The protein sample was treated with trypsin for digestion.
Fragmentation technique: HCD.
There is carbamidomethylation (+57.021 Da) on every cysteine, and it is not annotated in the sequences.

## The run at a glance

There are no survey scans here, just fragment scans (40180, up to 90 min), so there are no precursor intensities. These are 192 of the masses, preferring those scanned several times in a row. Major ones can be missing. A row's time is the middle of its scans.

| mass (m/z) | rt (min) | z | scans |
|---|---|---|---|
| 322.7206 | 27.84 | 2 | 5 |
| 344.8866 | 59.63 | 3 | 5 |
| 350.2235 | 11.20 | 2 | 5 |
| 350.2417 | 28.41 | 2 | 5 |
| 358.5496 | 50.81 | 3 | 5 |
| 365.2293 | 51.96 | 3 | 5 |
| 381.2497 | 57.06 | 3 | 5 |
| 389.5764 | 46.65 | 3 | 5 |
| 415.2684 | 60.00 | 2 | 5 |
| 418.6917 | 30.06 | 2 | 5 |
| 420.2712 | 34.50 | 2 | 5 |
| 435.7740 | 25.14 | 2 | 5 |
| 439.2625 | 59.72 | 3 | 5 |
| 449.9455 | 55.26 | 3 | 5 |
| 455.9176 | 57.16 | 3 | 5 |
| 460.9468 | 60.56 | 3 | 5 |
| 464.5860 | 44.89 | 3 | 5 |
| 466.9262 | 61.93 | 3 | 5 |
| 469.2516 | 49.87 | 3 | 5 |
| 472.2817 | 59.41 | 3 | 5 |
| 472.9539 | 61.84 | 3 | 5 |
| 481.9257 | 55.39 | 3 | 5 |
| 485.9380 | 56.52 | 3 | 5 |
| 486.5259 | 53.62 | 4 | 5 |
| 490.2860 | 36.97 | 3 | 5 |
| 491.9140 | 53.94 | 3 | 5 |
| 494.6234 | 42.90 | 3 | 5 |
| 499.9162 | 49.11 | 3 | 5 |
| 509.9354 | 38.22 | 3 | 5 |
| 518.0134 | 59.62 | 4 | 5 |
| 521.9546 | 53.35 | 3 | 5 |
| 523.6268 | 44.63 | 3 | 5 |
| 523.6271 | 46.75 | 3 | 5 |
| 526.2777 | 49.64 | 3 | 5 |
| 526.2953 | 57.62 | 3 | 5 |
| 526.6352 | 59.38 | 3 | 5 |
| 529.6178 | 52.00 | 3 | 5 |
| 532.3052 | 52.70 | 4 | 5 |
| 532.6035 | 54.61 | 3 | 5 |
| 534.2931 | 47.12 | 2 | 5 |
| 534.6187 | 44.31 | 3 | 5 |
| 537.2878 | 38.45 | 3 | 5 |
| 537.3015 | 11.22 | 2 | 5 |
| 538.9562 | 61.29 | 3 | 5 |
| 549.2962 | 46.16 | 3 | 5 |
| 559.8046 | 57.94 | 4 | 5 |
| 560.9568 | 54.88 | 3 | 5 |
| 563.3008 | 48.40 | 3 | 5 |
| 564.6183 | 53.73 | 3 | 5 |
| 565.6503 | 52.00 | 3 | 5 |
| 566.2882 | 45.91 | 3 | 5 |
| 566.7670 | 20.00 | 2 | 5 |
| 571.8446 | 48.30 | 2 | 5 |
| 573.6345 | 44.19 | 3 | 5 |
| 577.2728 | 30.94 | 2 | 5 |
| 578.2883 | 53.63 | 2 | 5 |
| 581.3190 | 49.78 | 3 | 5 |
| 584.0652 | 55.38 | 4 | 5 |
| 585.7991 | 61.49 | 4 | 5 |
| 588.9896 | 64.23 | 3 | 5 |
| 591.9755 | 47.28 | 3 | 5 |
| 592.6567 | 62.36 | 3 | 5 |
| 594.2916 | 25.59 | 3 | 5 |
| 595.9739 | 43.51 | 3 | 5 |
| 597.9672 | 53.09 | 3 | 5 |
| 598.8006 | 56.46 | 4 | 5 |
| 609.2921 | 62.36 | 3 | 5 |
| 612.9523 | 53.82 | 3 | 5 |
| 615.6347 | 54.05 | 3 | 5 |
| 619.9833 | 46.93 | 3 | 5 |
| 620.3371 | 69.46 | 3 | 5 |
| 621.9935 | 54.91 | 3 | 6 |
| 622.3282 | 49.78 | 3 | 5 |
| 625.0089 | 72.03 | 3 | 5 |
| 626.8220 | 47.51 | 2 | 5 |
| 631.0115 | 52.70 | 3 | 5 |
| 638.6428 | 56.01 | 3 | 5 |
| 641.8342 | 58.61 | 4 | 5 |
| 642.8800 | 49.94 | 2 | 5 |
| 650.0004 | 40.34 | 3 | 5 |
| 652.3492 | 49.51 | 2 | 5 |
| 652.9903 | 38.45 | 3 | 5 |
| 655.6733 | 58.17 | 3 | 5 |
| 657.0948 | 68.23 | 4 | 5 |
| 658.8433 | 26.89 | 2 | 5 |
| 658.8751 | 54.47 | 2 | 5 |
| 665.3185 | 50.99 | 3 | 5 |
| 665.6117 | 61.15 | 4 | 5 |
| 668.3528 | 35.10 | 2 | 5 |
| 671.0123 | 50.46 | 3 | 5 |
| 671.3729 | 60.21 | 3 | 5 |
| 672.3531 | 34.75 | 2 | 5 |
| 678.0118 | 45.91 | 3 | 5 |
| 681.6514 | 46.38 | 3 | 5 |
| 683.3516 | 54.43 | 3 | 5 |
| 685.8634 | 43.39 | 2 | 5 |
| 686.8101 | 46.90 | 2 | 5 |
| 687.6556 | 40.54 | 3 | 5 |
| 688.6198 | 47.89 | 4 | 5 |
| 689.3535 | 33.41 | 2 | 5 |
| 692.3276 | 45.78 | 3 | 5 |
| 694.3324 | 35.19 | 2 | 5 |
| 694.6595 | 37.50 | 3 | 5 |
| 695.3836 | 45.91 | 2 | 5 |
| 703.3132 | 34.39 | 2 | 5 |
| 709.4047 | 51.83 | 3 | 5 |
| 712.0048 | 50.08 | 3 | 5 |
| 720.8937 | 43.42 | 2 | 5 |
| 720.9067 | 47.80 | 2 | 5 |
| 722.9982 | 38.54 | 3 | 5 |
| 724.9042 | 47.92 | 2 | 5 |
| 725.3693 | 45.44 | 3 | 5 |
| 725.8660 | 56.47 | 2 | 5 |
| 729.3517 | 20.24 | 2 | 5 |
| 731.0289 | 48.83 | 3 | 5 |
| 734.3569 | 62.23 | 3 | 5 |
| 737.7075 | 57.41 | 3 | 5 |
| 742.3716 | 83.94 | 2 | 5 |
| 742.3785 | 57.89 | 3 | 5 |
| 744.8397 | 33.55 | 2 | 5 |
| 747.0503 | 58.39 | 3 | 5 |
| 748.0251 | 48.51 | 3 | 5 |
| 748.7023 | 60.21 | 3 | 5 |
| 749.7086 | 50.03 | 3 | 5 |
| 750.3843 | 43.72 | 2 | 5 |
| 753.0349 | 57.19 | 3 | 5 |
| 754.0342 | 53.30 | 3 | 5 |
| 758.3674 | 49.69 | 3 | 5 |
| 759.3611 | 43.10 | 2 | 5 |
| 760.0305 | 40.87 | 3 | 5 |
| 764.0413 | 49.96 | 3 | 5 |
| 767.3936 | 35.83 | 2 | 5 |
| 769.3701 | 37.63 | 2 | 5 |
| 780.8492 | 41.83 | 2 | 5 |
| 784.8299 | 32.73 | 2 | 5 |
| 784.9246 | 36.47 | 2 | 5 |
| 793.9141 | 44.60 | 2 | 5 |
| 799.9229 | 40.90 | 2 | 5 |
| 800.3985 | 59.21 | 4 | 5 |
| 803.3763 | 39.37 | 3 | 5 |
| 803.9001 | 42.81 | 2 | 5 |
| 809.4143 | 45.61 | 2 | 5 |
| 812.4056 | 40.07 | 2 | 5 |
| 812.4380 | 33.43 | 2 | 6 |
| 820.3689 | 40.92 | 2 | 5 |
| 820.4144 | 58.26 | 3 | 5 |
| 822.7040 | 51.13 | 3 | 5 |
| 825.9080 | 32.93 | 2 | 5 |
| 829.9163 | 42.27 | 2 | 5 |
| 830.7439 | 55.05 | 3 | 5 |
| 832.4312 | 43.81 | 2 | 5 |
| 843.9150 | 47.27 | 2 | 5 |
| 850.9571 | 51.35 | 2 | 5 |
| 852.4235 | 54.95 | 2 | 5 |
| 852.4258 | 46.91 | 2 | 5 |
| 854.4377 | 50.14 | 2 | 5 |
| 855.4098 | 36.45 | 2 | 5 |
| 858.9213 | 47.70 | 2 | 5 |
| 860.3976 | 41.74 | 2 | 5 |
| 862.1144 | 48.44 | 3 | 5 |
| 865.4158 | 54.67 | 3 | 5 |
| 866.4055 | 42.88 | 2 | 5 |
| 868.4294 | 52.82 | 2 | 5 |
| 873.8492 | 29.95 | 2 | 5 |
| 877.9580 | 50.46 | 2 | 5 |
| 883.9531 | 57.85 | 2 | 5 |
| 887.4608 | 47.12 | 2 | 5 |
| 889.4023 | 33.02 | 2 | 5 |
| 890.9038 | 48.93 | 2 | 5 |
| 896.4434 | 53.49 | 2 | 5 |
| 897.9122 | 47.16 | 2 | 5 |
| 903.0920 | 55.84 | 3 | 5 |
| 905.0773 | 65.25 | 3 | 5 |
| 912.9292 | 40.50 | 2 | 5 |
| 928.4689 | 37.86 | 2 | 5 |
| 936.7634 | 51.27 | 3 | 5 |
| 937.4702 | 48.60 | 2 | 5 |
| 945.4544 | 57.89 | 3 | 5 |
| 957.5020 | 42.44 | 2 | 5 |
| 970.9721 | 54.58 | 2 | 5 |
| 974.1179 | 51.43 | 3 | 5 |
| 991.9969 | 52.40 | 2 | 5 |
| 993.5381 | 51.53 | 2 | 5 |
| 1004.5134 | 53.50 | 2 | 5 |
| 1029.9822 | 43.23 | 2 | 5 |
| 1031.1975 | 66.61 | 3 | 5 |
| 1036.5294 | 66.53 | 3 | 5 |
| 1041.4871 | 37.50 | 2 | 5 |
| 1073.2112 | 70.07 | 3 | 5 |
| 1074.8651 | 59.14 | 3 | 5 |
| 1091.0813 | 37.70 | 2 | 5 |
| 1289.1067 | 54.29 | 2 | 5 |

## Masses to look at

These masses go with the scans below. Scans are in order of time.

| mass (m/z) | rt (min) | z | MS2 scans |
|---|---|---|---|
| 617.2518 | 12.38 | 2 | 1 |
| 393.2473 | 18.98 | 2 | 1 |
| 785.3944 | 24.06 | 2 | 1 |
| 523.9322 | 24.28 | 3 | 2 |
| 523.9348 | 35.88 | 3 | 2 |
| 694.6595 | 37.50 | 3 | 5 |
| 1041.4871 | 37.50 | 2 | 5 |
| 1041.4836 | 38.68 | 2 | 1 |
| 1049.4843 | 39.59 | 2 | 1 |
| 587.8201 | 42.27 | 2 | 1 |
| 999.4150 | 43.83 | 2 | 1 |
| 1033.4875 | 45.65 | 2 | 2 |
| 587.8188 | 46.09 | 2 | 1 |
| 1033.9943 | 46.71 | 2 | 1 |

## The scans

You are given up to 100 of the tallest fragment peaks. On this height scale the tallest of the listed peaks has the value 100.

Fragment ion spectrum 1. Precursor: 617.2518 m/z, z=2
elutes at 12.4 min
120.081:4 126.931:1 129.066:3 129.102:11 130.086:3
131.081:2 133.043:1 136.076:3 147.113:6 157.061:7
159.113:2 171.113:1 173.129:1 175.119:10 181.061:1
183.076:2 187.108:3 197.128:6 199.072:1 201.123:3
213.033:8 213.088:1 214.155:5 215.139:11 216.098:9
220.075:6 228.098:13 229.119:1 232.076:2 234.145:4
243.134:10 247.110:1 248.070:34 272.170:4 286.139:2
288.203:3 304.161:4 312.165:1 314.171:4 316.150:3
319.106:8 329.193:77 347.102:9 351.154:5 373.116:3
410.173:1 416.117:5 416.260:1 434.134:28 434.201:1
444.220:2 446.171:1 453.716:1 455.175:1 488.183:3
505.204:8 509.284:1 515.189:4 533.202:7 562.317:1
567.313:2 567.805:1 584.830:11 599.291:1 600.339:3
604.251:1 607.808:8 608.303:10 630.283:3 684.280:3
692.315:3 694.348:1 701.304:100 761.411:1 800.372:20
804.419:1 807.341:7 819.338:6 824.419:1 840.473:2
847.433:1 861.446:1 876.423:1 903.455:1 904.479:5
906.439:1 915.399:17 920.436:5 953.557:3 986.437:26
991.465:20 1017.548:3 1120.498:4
Peak identities: 175.119 (y1), 329.193 (y3), 444.220 (y4), 604.251 (y5), 701.304 (y6), 351.154 (y6^2), 800.372 (y7), 915.399 (y8), 986.437 (y9), 248.070 (b2), 319.106 (b3), 434.134 (b4), 533.202 (b5), 312.165 (y3-NH3), 684.280 (y6-NH3), 515.189 (b5-H2O), 220.075 (a2), 505.204 (a5), 197.128 (internal VP), 213.088 (internal DP), 232.076 (internal CA), 286.139 (internal ADV), 347.102 (internal CAD), 373.116 (internal PCD), 446.171 (internal CADV), 133.043 (C(cam) immonium)
Hits:
1. SCADVPCDPGR (high, 99%)

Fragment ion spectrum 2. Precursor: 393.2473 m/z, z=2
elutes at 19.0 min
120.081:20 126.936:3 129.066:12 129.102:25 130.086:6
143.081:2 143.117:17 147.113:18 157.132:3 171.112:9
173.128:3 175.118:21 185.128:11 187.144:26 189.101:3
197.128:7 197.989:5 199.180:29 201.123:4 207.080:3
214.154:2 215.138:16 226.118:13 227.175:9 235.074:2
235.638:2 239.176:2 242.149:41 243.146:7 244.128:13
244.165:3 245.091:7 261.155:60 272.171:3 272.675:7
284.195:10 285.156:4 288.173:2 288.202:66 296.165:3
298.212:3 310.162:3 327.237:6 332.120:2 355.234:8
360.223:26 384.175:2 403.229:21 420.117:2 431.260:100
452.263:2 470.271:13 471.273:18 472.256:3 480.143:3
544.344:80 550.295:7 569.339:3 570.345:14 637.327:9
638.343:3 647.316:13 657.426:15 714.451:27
Peak identities: 147.113 (y1), 261.155 (y2), 360.223 (y3), 431.260 (y4), 544.344 (y5), 272.675 (y5^2), 657.426 (y6), 714.451 (y7), 129.066 (b2), 242.149 (b3), 355.234 (b4), 129.102 (y1-H2O), 130.086 (y1-NH3), 243.146 (y2-H2O), 244.128 (y2-NH3), 214.154 (a3), 327.237 (a4), 143.117 (internal GL-CO), 157.132 (internal IA-CO), 171.112 (internal GL), 185.128 (internal IA), 199.180 (internal LI-CO), 227.175 (internal LI), 284.195 (internal GLI), 285.156 (internal AVN), 298.212 (internal LIA)
Hits:
1. AGLIAVNK (high, 99%)

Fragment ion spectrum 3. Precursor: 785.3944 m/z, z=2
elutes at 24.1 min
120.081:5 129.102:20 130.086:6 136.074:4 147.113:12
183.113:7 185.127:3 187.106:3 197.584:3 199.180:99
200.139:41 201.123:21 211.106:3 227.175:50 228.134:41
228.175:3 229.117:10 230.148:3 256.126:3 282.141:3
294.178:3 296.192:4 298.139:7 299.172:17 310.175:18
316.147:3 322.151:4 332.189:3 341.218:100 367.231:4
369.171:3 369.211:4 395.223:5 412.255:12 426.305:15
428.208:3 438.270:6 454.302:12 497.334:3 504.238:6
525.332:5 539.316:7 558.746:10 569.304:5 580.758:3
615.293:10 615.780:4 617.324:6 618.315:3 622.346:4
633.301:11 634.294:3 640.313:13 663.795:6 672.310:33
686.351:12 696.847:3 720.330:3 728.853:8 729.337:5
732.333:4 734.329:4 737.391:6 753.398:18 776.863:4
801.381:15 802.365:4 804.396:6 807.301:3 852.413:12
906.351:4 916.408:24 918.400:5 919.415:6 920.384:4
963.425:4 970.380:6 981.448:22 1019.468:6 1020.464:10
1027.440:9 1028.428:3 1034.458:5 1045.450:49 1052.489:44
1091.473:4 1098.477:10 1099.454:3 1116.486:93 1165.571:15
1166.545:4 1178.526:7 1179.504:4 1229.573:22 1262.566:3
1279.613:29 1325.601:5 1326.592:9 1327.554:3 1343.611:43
Peak identities: 147.113 (y1), 310.175 (y2), 438.270 (y3), 539.316 (y4), 686.351 (y5), 801.381 (y6), 916.408 (y7), 1045.450 (y8), 1116.486 (y9), 558.746 (y9^2), 1229.573 (y10), 615.293 (y10^2), 1343.611 (y11), 672.310 (y11^2), 728.853 (y12^2), 227.175 (b2), 341.218 (b3), 454.302 (b4), 129.102 (y1-H2O), 130.086 (y1-NH3), 852.413 (y7-CH4SO), 981.448 (y8-CH4SO), 1027.440 (y8-H2O), 1028.428 (y8-NH3), 1052.489 (y9-CH4SO), 1098.477 (y9-H2O), 1099.454 (y9-NH3), 1165.571 (y10-CH4SO), 1279.613 (y11-CH4SO), 1325.601 (y11-H2O), 1326.592 (y11-NH3), 640.313 (y11-CH4SO^2), 663.795 (y11-NH3^2), 199.180 (a2), 426.305 (a4), 753.398 (precursor-CH4SO^2), 185.127 (internal LA), 200.139 (internal IN-CO), 228.134 (internal IN), 230.148 (internal TK), 299.172 (internal NLA), 412.255 (internal INLA), 136.074 (Y immonium)
Hits:
1. LINLAEDDM[Oxidation]TKYK (high, 99%)

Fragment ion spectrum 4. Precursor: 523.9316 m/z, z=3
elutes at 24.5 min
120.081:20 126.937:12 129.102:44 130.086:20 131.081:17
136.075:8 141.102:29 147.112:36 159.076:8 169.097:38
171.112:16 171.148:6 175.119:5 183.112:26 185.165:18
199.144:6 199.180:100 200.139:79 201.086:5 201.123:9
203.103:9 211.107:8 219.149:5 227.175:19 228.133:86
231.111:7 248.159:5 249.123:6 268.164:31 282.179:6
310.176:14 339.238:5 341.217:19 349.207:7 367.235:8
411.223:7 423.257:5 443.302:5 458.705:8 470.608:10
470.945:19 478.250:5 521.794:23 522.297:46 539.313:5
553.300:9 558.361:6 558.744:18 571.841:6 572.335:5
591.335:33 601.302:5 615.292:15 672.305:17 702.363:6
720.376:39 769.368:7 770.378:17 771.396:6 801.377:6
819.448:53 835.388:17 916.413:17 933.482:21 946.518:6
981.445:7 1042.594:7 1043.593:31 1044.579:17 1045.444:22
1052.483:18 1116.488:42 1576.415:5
The same neutral mass as scan 3, in a different charge state and at about the same time. Shared peaks include that scan's y4, y6, y7, y8, y9, y9^2, y10^2 and y11^2.
Peak identities: 147.112 (y1), 310.176 (y2), 539.313 (y4), 801.377 (y6), 916.413 (y7), 458.705 (y7^2), 1045.444 (y8), 1116.488 (y9), 558.744 (y9^2), 615.292 (y10^2), 672.305 (y11^2), 227.175 (b2), 341.217 (b3), 129.102 (y1-H2O), 130.086 (y1-NH3), 522.297 (y4-NH3), 981.445 (y8-CH4SO), 1052.483 (y9-CH4SO), 199.180 (a2), 136.075 (Y immonium)
Hits:
1. LINLAEDDM[Oxidation]TKYK (high, 98%)

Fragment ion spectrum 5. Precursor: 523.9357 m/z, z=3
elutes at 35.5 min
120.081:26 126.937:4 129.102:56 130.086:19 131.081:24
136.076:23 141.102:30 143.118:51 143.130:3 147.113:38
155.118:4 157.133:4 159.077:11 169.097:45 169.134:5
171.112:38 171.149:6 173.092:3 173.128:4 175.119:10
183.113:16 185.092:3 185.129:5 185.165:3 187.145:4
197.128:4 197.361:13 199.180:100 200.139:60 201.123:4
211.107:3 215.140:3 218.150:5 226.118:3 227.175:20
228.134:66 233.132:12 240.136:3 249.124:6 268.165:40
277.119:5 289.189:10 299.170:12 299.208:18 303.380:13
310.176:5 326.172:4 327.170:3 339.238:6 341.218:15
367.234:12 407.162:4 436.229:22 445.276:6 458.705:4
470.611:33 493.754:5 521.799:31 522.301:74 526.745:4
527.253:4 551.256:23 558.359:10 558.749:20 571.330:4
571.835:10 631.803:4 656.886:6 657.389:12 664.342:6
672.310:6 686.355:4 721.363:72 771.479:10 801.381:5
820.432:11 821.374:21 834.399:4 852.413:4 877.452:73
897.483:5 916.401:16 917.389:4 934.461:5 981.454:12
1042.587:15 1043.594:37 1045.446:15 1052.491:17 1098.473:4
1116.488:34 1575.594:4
The same neutral mass as scan 3, at another charge, but 11 min later. Shared peaks include that scan's y2, y5, y6, y7, y8, y9, y9^2 and y11^2.
Peak identities: 147.113 (y1), 310.176 (y2), 686.355 (y5), 801.381 (y6), 916.401 (y7), 458.705 (y7^2), 1045.446 (y8), 1116.488 (y9), 558.749 (y9^2), 672.310 (y11^2), 227.175 (b2), 341.218 (b3), 129.102 (y1-H2O), 130.086 (y1-NH3), 852.413 (y7-CH4SO), 981.454 (y8-CH4SO), 1052.491 (y9-CH4SO), 1098.473 (y9-H2O), 526.745 (y9-CH4SO^2), 199.180 (a2), 299.170 (internal NLA), 136.076 (Y immonium)
Hits:
1. LINLAEDDM[Oxidation]TKYK (fairly high, 90%)

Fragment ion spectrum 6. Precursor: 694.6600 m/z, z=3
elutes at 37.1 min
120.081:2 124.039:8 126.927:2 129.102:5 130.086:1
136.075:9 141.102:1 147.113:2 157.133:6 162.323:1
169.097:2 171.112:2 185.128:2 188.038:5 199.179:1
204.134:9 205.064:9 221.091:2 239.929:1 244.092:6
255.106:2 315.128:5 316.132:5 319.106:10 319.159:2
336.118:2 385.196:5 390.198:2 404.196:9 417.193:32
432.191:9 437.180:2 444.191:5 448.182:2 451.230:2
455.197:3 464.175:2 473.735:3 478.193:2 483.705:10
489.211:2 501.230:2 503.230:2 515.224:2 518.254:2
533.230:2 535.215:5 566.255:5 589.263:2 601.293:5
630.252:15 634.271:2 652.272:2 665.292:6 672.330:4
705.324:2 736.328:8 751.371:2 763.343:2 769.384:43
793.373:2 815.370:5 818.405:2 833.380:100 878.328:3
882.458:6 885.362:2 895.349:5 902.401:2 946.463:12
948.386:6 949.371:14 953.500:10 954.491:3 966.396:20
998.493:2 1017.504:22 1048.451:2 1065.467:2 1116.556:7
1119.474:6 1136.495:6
Peak identities: 147.113 (y1), 204.134 (y2), 319.159 (y3), 390.198 (y4), 518.254 (y5), 665.292 (y6), 736.328 (y7), 833.380 (y8), 417.193 (y8^2), 946.463 (y9), 473.735 (y9^2), 1017.504 (y10), 1116.556 (y11), 205.064 (b2), 319.106 (b3), 432.191 (b4), 489.211 (b5), 652.272 (b6), 895.349 (b8), 966.396 (b9), 1065.467 (b10), 1136.495 (b11), 129.102 (y1-H2O), 130.086 (y1-NH3), 501.230 (y5-NH3), 601.293 (y6-CH4SO), 672.330 (y7-CH4SO), 769.384 (y8-CH4SO), 815.370 (y8-H2O), 385.196 (y8-CH4SO^2), 953.500 (y10-CH4SO), 255.106 (b3-CH4SO), 634.271 (b6-H2O), 878.328 (b8-NH3), 902.401 (b9-CH4SO), 948.386 (b9-H2O), 949.371 (b9-NH3), 1048.451 (b10-NH3), 1119.474 (b11-NH3), 404.196 (a4), 141.102 (internal PA-CO), 157.133 (internal AL-CO), 169.097 (internal PA), 171.112 (internal LG), 185.128 (internal AL), 221.091 (internal GY), 244.092 (internal DQ), 315.128 (internal DQA), 316.132 (internal PAM[Oxidation]), 336.118 (internal GYD), 444.191 (internal PAM[Oxidation]Q), 464.175 (internal GYDQ), 478.193 (internal YDQA), 515.224 (internal PAM[Oxidation]QA), 630.252 (internal PAM[Oxidation]QAD), 136.075 (Y immonium)
Hits:
1. GM[Oxidation]NLGYDQAVALPAM[Oxidation]QADGK (high, 99%)

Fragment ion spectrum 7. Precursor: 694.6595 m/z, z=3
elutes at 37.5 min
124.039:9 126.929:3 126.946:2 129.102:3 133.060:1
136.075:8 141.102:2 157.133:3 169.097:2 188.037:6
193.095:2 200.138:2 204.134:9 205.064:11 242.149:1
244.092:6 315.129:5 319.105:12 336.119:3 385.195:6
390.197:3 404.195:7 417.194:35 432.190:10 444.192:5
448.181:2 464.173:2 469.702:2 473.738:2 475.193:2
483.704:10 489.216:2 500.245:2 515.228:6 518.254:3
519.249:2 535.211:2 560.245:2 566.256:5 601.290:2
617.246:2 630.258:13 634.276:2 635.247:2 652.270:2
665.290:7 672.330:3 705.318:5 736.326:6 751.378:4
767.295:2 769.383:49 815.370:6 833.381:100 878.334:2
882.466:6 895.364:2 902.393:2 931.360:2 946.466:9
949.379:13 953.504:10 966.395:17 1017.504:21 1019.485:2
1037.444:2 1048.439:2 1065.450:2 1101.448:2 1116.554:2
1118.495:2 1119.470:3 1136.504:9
The same precursor as scan 6 and at about the same time. Recurring here: scan 6's y6, y7, y8, y8^2, y9, y9^2, y10 and y11.
Peak identities: 204.134 (y2), 390.197 (y4), 518.254 (y5), 665.290 (y6), 736.326 (y7), 833.381 (y8), 417.194 (y8^2), 946.466 (y9), 473.738 (y9^2), 1017.504 (y10), 1116.554 (y11), 205.064 (b2), 319.105 (b3), 432.190 (b4), 489.216 (b5), 652.270 (b6), 767.295 (b7), 895.364 (b8), 966.395 (b9), 1065.450 (b10), 1136.504 (b11), 129.102 (y1-H2O), 500.245 (y5-H2O), 601.290 (y6-CH4SO), 672.330 (y7-CH4SO), 769.383 (y8-CH4SO), 815.370 (y8-H2O), 385.195 (y8-CH4SO^2), 882.466 (y9-CH4SO), 953.504 (y10-CH4SO), 634.276 (b6-H2O), 635.247 (b6-NH3), 878.334 (b8-NH3), 902.393 (b9-CH4SO), 949.379 (b9-NH3), 1048.439 (b10-NH3), 1118.495 (b11-H2O), 1119.470 (b11-NH3), 404.195 (a4), 141.102 (internal PA-CO), 169.097 (internal PA), 242.149 (internal AVA), 244.092 (internal DQ), 315.129 (internal DQA), 336.119 (internal GYD), 444.192 (internal PAM[Oxidation]Q), 464.173 (internal GYDQ), 515.228 (internal PAM[Oxidation]QA), 136.075 (Y immonium)
Hits:
1. GM[Oxidation]NLGYDQAVALPAM[Oxidation]QADGK (high, 99%)

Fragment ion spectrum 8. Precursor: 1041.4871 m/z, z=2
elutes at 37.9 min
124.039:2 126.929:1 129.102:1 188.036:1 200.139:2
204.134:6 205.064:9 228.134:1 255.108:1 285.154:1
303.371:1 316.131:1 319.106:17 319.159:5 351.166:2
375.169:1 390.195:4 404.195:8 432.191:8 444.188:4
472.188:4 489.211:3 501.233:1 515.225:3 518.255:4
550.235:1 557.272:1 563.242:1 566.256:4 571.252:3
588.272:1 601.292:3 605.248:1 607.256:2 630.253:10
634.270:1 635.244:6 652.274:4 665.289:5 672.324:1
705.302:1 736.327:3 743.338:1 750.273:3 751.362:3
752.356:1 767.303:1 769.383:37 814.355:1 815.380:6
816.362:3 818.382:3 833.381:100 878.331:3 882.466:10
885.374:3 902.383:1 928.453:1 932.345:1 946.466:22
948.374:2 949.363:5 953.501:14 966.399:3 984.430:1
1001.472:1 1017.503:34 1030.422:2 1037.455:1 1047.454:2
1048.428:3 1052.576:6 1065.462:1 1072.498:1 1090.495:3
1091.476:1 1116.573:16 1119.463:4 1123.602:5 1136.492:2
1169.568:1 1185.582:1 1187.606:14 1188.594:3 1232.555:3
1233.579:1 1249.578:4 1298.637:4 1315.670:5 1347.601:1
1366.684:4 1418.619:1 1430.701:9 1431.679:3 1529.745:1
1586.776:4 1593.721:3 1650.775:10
The same neutral mass as scan 6, at another charge. Shared peaks include scan 6's y4, y5, y6, y7, y8, y9, y10 and y11.
Peak identities: 204.134 (y2), 319.159 (y3), 390.195 (y4), 518.255 (y5), 665.289 (y6), 736.327 (y7), 833.381 (y8), 946.466 (y9), 1017.503 (y10), 1116.573 (y11), 1187.606 (y12), 1315.670 (y13), 1430.701 (y14), 1650.775 (y16), 205.064 (b2), 319.106 (b3), 432.191 (b4), 489.211 (b5), 652.274 (b6), 767.303 (b7), 966.399 (b9), 1065.462 (b10), 1136.492 (b11), 1249.578 (b12), 129.102 (y1-H2O), 501.233 (y5-NH3), 601.292 (y6-CH4SO), 769.383 (y8-CH4SO), 815.380 (y8-H2O), 816.362 (y8-NH3), 882.466 (y9-CH4SO), 928.453 (y9-H2O), 953.501 (y10-CH4SO), 1052.576 (y11-CH4SO), 1123.602 (y12-CH4SO), 1298.637 (y13-NH3), 1366.684 (y14-CH4SO), 1586.776 (y16-CH4SO), 255.108 (b3-CH4SO), 472.188 (b5-NH3), 588.272 (b6-CH4SO), 634.270 (b6-H2O), 635.244 (b6-NH3), 750.273 (b7-NH3), 878.331 (b8-NH3), 948.374 (b9-H2O), 949.363 (b9-NH3), 1001.472 (b10-CH4SO), 1047.454 (b10-H2O), 1048.428 (b10-NH3), 1072.498 (b11-CH4SO), 1119.463 (b11-NH3), 1185.582 (b12-CH4SO), 1232.555 (b12-NH3), 404.195 (a4), 200.139 (internal NL-CO), 228.134 (internal NL), 285.154 (internal NLG), 316.131 (internal PAM[Oxidation]), 375.169 (internal M[Oxidation]NL), 444.188 (internal PAM[Oxidation]Q), 515.225 (internal PAM[Oxidation]QA), 630.253 (internal PAM[Oxidation]QAD)
Hits:
1. GM[Oxidation]NLGYDQAVALPAM[Oxidation]QADGK (high, 99%)

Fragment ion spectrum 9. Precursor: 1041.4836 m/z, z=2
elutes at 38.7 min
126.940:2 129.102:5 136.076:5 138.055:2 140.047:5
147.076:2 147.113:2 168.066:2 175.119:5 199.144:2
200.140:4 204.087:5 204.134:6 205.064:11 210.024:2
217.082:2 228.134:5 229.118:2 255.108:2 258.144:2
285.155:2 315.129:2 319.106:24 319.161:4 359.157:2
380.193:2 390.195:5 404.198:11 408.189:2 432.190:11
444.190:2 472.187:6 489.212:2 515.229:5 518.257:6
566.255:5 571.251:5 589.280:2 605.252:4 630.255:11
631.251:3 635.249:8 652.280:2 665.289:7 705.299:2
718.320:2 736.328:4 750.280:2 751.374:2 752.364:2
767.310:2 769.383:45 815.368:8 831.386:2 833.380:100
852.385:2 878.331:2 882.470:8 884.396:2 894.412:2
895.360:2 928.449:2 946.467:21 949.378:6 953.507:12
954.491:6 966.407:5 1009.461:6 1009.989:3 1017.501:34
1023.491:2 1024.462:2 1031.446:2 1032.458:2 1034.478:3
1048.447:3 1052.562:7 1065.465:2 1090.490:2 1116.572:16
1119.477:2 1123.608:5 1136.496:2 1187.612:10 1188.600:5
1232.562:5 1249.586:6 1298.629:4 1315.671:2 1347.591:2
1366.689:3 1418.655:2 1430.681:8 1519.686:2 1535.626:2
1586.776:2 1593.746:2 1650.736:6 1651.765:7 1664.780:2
Same neutral mass as scan 7, at another charge. Recurring here: that scan's y4, y5, y6, y7, y8, y9, y10 and y11.
Peak identities: 147.113 (y1), 204.134 (y2), 319.161 (y3), 390.195 (y4), 518.257 (y5), 665.289 (y6), 736.328 (y7), 833.380 (y8), 946.467 (y9), 1017.501 (y10), 1116.572 (y11), 1187.612 (y12), 1315.671 (y13), 1430.681 (y14), 1593.746 (y15), 205.064 (b2), 319.106 (b3), 432.190 (b4), 489.212 (b5), 652.280 (b6), 767.310 (b7), 895.360 (b8), 966.407 (b9), 1065.465 (b10), 1136.496 (b11), 1249.586 (b12), 129.102 (y1-H2O), 718.320 (y7-H2O), 769.383 (y8-CH4SO), 815.368 (y8-H2O), 882.470 (y9-CH4SO), 928.449 (y9-H2O), 953.507 (y10-CH4SO), 1123.608 (y12-CH4SO), 1298.629 (y13-NH3), 1366.689 (y14-CH4SO), 1586.776 (y16-CH4SO), 255.108 (b3-CH4SO), 472.187 (b5-NH3), 635.249 (b6-NH3), 750.280 (b7-NH3), 878.331 (b8-NH3), 949.378 (b9-NH3), 1048.447 (b10-NH3), 1119.477 (b11-NH3), 1232.562 (b12-NH3), 404.198 (a4), 200.140 (internal NL-CO), 228.134 (internal NL), 285.155 (internal NLG), 315.129 (internal DQA), 444.190 (internal PAM[Oxidation]Q), 515.229 (internal PAM[Oxidation]QA), 630.255 (internal PAM[Oxidation]QAD), 136.076 (Y immonium)
Hits:
1. GM[Oxidation]NLGYDQAVALPAM[Oxidation]QADGK (high, 99%)

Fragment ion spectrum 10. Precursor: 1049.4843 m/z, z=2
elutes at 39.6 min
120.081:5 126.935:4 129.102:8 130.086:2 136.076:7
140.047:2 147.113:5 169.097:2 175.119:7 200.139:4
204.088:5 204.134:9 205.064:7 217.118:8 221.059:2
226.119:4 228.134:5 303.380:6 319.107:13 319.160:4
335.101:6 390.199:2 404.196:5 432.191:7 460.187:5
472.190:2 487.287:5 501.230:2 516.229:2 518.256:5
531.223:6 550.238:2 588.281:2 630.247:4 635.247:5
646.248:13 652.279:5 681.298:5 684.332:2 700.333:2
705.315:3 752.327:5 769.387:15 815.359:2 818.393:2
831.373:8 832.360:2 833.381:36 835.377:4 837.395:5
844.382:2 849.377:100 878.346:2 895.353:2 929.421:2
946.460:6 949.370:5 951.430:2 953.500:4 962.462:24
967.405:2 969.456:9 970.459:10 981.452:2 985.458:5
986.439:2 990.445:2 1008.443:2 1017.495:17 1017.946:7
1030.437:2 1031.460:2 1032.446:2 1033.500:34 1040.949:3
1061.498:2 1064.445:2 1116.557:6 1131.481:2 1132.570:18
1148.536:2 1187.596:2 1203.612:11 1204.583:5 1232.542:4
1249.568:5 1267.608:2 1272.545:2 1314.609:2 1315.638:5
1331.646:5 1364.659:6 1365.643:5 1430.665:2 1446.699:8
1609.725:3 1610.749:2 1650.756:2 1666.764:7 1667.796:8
Compared with scan 8, the neutral mass is about 15.99 Da heavier. Shared peaks include scan 8's b3, b4, b6, b12, y2, y3, y4 and y5. Shifted by that mass: that scan's y6 to 681.298, y7 to 752.327, y8 to 849.377, y9 to 962.462, y10 to 1033.500.
Peak identities: 147.113 (y1), 204.134 (y2), 319.160 (y3), 390.199 (y4), 518.256 (y5), 681.298 (y6), 752.327 (y7), 849.377 (y8), 962.462 (y9), 1033.500 (y10), 1132.570 (y11), 1203.612 (y12), 1331.646 (y13), 1446.699 (y14), 1609.725 (y15), 1666.764 (y16), 205.064 (b2), 319.107 (b3), 432.191 (b4), 652.279 (b6), 895.353 (b8), 1249.568 (b12), 129.102 (y1-H2O), 130.086 (y1-NH3), 501.230 (y5-NH3), 831.373 (y8-H2O), 832.360 (y8-NH3), 472.190 (b5-NH3), 588.281 (b6-CH4SO), 635.247 (b6-NH3), 878.346 (b8-NH3), 949.370 (b9-NH3), 1232.542 (b12-NH3), 404.196 (a4), 1040.949 (precursor-NH3^2), 169.097 (internal PA), 200.139 (internal NL-CO), 228.134 (internal NL), 460.187 (internal PAM[Dioxidation]Q), 531.223 (internal PAM[Dioxidation]QA), 646.248 (internal PAM[Dioxidation]QAD), 136.076 (Y immonium)
Hits:
1. GM[Oxidation]NLGYDQAVALPAM[Dioxidation]QADGK (fairly high, 90%)

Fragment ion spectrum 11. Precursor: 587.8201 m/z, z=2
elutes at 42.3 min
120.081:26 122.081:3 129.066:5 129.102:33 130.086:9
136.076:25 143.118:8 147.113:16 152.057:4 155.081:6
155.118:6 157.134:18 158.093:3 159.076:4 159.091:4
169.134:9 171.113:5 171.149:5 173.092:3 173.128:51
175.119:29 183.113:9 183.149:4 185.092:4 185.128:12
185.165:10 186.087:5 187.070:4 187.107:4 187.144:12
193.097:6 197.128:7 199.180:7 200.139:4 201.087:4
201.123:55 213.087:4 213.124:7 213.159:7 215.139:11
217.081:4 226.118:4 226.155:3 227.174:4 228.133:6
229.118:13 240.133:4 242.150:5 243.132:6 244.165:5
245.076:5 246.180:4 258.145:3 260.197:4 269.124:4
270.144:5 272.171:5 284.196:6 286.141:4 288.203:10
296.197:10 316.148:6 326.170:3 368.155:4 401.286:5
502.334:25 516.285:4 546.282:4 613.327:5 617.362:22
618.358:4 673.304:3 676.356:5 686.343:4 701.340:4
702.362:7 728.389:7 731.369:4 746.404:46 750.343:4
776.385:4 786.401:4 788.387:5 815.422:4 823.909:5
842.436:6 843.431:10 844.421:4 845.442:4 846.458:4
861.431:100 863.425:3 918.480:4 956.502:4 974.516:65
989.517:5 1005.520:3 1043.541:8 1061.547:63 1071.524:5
Peak identities: 175.119 (y1), 288.203 (y2), 401.286 (y3), 502.334 (y4), 617.362 (y5), 746.404 (y6), 861.431 (y7), 974.516 (y8), 1061.547 (y9), 201.123 (b2), 673.304 (b6), 158.093 (y1-NH3), 728.389 (y6-H2O), 956.502 (y8-H2O), 1043.541 (y9-H2O), 183.113 (b2-H2O), 296.197 (b3-H2O), 173.128 (a2), 187.144 (internal TL-CO), 197.128 (internal TL-H2O), 199.180 (internal LI-CO), 215.139 (internal TL), 217.081 (internal DT), 227.174 (internal LI), 229.118 (internal LD), 245.076 (internal DE), 316.148 (internal SLD)
Hits:
1. LSLDEDTLIR (high, 99%)

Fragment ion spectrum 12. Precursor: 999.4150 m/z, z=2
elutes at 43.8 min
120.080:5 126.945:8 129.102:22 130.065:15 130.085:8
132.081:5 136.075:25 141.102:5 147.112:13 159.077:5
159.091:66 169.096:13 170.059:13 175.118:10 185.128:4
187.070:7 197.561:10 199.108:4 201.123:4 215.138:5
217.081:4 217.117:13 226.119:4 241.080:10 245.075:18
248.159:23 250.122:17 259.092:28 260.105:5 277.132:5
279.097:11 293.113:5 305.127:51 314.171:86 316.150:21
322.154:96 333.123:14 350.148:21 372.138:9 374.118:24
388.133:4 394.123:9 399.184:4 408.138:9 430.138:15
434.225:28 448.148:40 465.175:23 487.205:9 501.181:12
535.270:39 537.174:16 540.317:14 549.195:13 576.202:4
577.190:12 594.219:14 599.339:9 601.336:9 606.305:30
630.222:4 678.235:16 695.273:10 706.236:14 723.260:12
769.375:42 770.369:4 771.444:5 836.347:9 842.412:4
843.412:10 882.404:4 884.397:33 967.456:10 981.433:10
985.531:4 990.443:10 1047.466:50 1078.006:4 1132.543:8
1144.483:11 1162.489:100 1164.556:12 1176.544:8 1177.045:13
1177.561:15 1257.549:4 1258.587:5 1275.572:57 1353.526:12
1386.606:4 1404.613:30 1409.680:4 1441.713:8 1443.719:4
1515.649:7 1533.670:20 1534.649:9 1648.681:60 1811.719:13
Peak identities: 147.112 (y1), 248.159 (y2), 434.225 (y4), 535.270 (y5), 606.305 (y6), 769.375 (y7), 884.397 (y8), 1047.466 (y9), 1162.489 (y10), 1275.572 (y11), 1404.613 (y12), 1533.670 (y13), 1648.681 (y14), 350.148 (b2), 465.175 (b3), 594.219 (b4), 723.260 (b5), 836.347 (b6), 129.102 (y1-H2O), 130.085 (y1-NH3), 1144.483 (y10-H2O), 1257.549 (y11-H2O), 1386.606 (y12-H2O), 1515.649 (y13-H2O), 576.202 (b4-H2O), 322.154 (a2), 159.077 (internal TG), 187.070 (internal GE), 217.081 (internal DE-CO), 241.080 (internal EE-H2O), 245.075 (internal DE), 259.092 (internal EE), 279.097 (internal YD), 374.118 (internal DEE), 394.123 (internal DYD), 408.138 (internal YDE), 487.205 (internal DEEI), 136.075 (Y immonium), 159.091 (W immonium)
Hits:
1. WYDEEIDYDYATGETK (high, 99%)

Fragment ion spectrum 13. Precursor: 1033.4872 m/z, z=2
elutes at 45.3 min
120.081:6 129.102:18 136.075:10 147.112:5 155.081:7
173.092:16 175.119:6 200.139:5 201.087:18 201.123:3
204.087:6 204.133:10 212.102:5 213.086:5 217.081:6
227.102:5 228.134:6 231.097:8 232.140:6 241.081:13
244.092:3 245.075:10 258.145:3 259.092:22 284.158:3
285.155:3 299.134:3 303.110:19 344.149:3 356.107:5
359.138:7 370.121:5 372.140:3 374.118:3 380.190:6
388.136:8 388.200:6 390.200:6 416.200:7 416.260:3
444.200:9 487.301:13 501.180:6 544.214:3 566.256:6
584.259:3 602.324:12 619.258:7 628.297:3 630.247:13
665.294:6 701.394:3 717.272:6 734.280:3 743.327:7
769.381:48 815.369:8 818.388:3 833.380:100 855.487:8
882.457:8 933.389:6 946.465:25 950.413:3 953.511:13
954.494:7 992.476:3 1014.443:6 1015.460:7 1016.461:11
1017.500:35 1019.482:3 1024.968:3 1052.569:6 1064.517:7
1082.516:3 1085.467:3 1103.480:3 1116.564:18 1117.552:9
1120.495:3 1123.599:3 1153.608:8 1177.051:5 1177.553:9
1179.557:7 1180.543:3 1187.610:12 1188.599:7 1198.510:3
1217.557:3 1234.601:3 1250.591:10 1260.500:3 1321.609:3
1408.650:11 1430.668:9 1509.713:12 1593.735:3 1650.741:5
Against scan 9, the neutral mass is about 15.99 Da lighter. Shared peaks include scan 9's y6, y8, y9, y10, y11, y12, y14 and y15. Moved by the same mass: scan 9's b3 to 303.110, b4 to 416.200, b9 to 950.413, b11 to 1120.495.
Peak identities: 147.112 (y1), 204.133 (y2), 390.200 (y4), 665.294 (y6), 833.380 (y8), 946.465 (y9), 1017.500 (y10), 1116.564 (y11), 1187.610 (y12), 1430.668 (y14), 1593.735 (y15), 303.110 (b3), 416.200 (b4), 950.413 (b9), 1120.495 (b11), 129.102 (y1-H2O), 769.381 (y8-CH4SO), 815.369 (y8-H2O), 1052.569 (y11-CH4SO), 1123.599 (y12-CH4SO), 619.258 (b6-NH3), 734.280 (b7-NH3), 933.389 (b9-NH3), 1103.480 (b11-NH3), 388.200 (a4), 1024.968 (precursor-NH3^2), 244.092 (internal ADG), 285.155 (internal NLG), 136.075 (Y immonium)
Hits:
1. GMNLGYDQAVALPAM[Oxidation]QADGK (high, 99%)

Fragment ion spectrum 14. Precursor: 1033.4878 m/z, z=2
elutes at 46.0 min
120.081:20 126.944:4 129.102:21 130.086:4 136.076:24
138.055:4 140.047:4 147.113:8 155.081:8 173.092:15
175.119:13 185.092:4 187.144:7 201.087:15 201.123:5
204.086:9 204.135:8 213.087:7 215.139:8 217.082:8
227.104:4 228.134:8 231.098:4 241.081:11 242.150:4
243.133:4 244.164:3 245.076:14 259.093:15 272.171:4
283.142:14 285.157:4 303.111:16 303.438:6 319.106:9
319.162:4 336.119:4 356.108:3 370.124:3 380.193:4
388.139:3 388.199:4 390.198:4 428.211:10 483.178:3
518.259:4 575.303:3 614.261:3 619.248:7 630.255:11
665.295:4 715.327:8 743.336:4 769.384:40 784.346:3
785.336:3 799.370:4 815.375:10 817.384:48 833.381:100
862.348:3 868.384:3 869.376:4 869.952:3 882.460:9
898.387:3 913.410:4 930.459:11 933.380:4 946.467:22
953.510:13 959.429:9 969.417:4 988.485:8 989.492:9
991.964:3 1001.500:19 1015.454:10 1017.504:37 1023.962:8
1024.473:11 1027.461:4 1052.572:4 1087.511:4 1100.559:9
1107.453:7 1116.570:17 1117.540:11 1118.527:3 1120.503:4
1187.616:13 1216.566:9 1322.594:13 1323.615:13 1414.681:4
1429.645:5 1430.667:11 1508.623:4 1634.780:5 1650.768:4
The same precursor as scan 13. The peaks in common include that scan's y4, y6, y8, y9, y10, y11, y12 and y14.
Peak identities: 147.113 (y1), 204.135 (y2), 319.162 (y3), 390.198 (y4), 518.259 (y5), 665.295 (y6), 833.381 (y8), 946.467 (y9), 1017.504 (y10), 1116.570 (y11), 1187.616 (y12), 1430.667 (y14), 1650.768 (y16), 303.111 (b3), 1120.503 (b11), 129.102 (y1-H2O), 130.086 (y1-NH3), 769.384 (y8-CH4SO), 815.375 (y8-H2O), 953.510 (y10-CH4SO), 1052.572 (y11-CH4SO), 817.384 (y16-NH3^2), 930.459 (y18-H2O^2), 619.248 (b6-NH3), 862.348 (b8-NH3), 933.380 (b9-NH3), 1216.566 (b12-NH3), 1024.473 (precursor-H2O^2), 228.134 (internal NL), 242.150 (internal AVA), 285.157 (internal NLG), 336.119 (internal GYD), 630.255 (internal PAM[Oxidation]QAD), 136.076 (Y immonium)
Hits:
1. GMNLGYDQAVALPAM[Oxidation]QADGK (high, 99%)

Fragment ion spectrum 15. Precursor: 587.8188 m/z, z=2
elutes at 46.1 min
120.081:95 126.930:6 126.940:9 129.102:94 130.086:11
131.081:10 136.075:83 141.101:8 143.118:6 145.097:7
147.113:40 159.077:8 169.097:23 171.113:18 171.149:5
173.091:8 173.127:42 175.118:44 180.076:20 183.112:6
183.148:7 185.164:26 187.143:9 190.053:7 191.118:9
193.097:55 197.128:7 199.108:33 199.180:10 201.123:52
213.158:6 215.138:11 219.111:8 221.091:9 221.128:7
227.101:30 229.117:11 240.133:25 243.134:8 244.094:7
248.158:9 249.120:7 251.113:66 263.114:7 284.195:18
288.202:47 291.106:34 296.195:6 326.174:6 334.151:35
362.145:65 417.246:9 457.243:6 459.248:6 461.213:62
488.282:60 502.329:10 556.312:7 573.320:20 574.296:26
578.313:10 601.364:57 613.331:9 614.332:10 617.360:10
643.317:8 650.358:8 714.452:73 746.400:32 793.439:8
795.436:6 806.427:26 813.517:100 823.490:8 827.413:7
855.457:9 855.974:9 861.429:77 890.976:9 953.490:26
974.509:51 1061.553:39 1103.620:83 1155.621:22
The same precursor as scan 11, but 4 min later. Shared peaks include that scan's y1, y2, y4, y5, y6, y7, y8 and y9.
Peak identities: 175.118 (y1), 288.202 (y2), 502.329 (y4), 617.360 (y5), 746.400 (y6), 861.429 (y7), 974.509 (y8), 1061.553 (y9), 201.123 (b2), 183.112 (b2-H2O), 296.195 (b3-H2O), 173.127 (a2)
Hits:
1. LSLDEDTLIR (high, 99%)

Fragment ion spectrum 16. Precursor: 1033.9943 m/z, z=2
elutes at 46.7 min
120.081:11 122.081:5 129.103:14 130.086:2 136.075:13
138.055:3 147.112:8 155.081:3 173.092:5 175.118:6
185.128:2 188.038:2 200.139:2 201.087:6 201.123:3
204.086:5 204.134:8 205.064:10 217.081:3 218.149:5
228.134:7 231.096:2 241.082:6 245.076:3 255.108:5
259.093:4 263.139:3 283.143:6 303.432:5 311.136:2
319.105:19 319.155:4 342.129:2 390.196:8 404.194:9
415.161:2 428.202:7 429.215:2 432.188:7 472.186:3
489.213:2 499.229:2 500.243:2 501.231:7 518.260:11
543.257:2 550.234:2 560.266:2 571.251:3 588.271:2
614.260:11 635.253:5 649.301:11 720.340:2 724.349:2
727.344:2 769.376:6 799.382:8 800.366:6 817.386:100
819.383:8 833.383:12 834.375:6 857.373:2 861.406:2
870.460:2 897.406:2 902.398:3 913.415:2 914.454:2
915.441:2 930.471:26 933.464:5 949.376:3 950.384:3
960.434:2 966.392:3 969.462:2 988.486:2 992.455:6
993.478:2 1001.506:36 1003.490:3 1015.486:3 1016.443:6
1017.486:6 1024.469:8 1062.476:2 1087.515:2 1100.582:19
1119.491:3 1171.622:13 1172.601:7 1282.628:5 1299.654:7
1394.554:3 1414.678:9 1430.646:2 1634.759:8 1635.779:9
Peak identities: 147.112 (y1), 204.134 (y2), 390.196 (y4), 518.260 (y5), 649.301 (y6), 720.340 (y7), 817.386 (y8), 930.471 (y9), 1001.506 (y10), 1100.582 (y11), 1171.622 (y12), 1299.654 (y13), 1414.678 (y14), 1634.759 (y16), 205.064 (b2), 319.105 (b3), 432.188 (b4), 489.213 (b5), 966.392 (b9), 129.103 (y1-H2O), 130.086 (y1-NH3), 500.243 (y5-H2O), 501.231 (y5-NH3), 799.382 (y8-H2O), 800.366 (y8-NH3), 1282.628 (y13-NH3), 255.108 (b3-CH4SO), 415.161 (b4-NH3), 472.186 (b5-NH3), 635.253 (b6-NH3), 902.398 (b9-CH4SO), 949.376 (b9-NH3), 1119.491 (b11-NH3), 404.194 (a4), 1024.469 (precursor-H2O^2), 185.128 (internal AL), 200.139 (internal NL-CO), 228.134 (internal NL), 499.229 (internal PAMQA), 614.260 (internal PAMQAD), 136.075 (Y immonium), 950.384 (b9-NH3+i)
Hits:
1. GM[Oxidation]NLGYDQAVALPAMQADGK via the M+1 peak (high, 99%)

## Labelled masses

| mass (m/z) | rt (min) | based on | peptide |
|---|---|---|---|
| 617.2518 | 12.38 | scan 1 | SCADVPCDPGR |
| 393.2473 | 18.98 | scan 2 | AGLIAVNK |
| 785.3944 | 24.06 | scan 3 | LINLAEDDM[Oxidation]TKYK |
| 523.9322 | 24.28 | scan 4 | LINLAEDDM[Oxidation]TKYK |
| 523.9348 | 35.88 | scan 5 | LINLAEDDM[Oxidation]TKYK |
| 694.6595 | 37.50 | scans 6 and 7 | GM[Oxidation]NLGYDQAVALPAM[Oxidation]QADGK |
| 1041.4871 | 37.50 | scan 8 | GM[Oxidation]NLGYDQAVALPAM[Oxidation]QADGK |
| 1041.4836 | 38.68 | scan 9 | GM[Oxidation]NLGYDQAVALPAM[Oxidation]QADGK |
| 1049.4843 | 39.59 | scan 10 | GM[Oxidation]NLGYDQAVALPAM[Dioxidation]QADGK |
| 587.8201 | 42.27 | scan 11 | LSLDEDTLIR |
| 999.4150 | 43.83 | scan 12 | WYDEEIDYDYATGETK |
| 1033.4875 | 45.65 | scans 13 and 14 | GMNLGYDQAVALPAM[Oxidation]QADGK |
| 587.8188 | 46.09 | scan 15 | LSLDEDTLIR |
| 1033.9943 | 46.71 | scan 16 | GM[Oxidation]NLGYDQAVALPAMQADGK via the M+1 peak |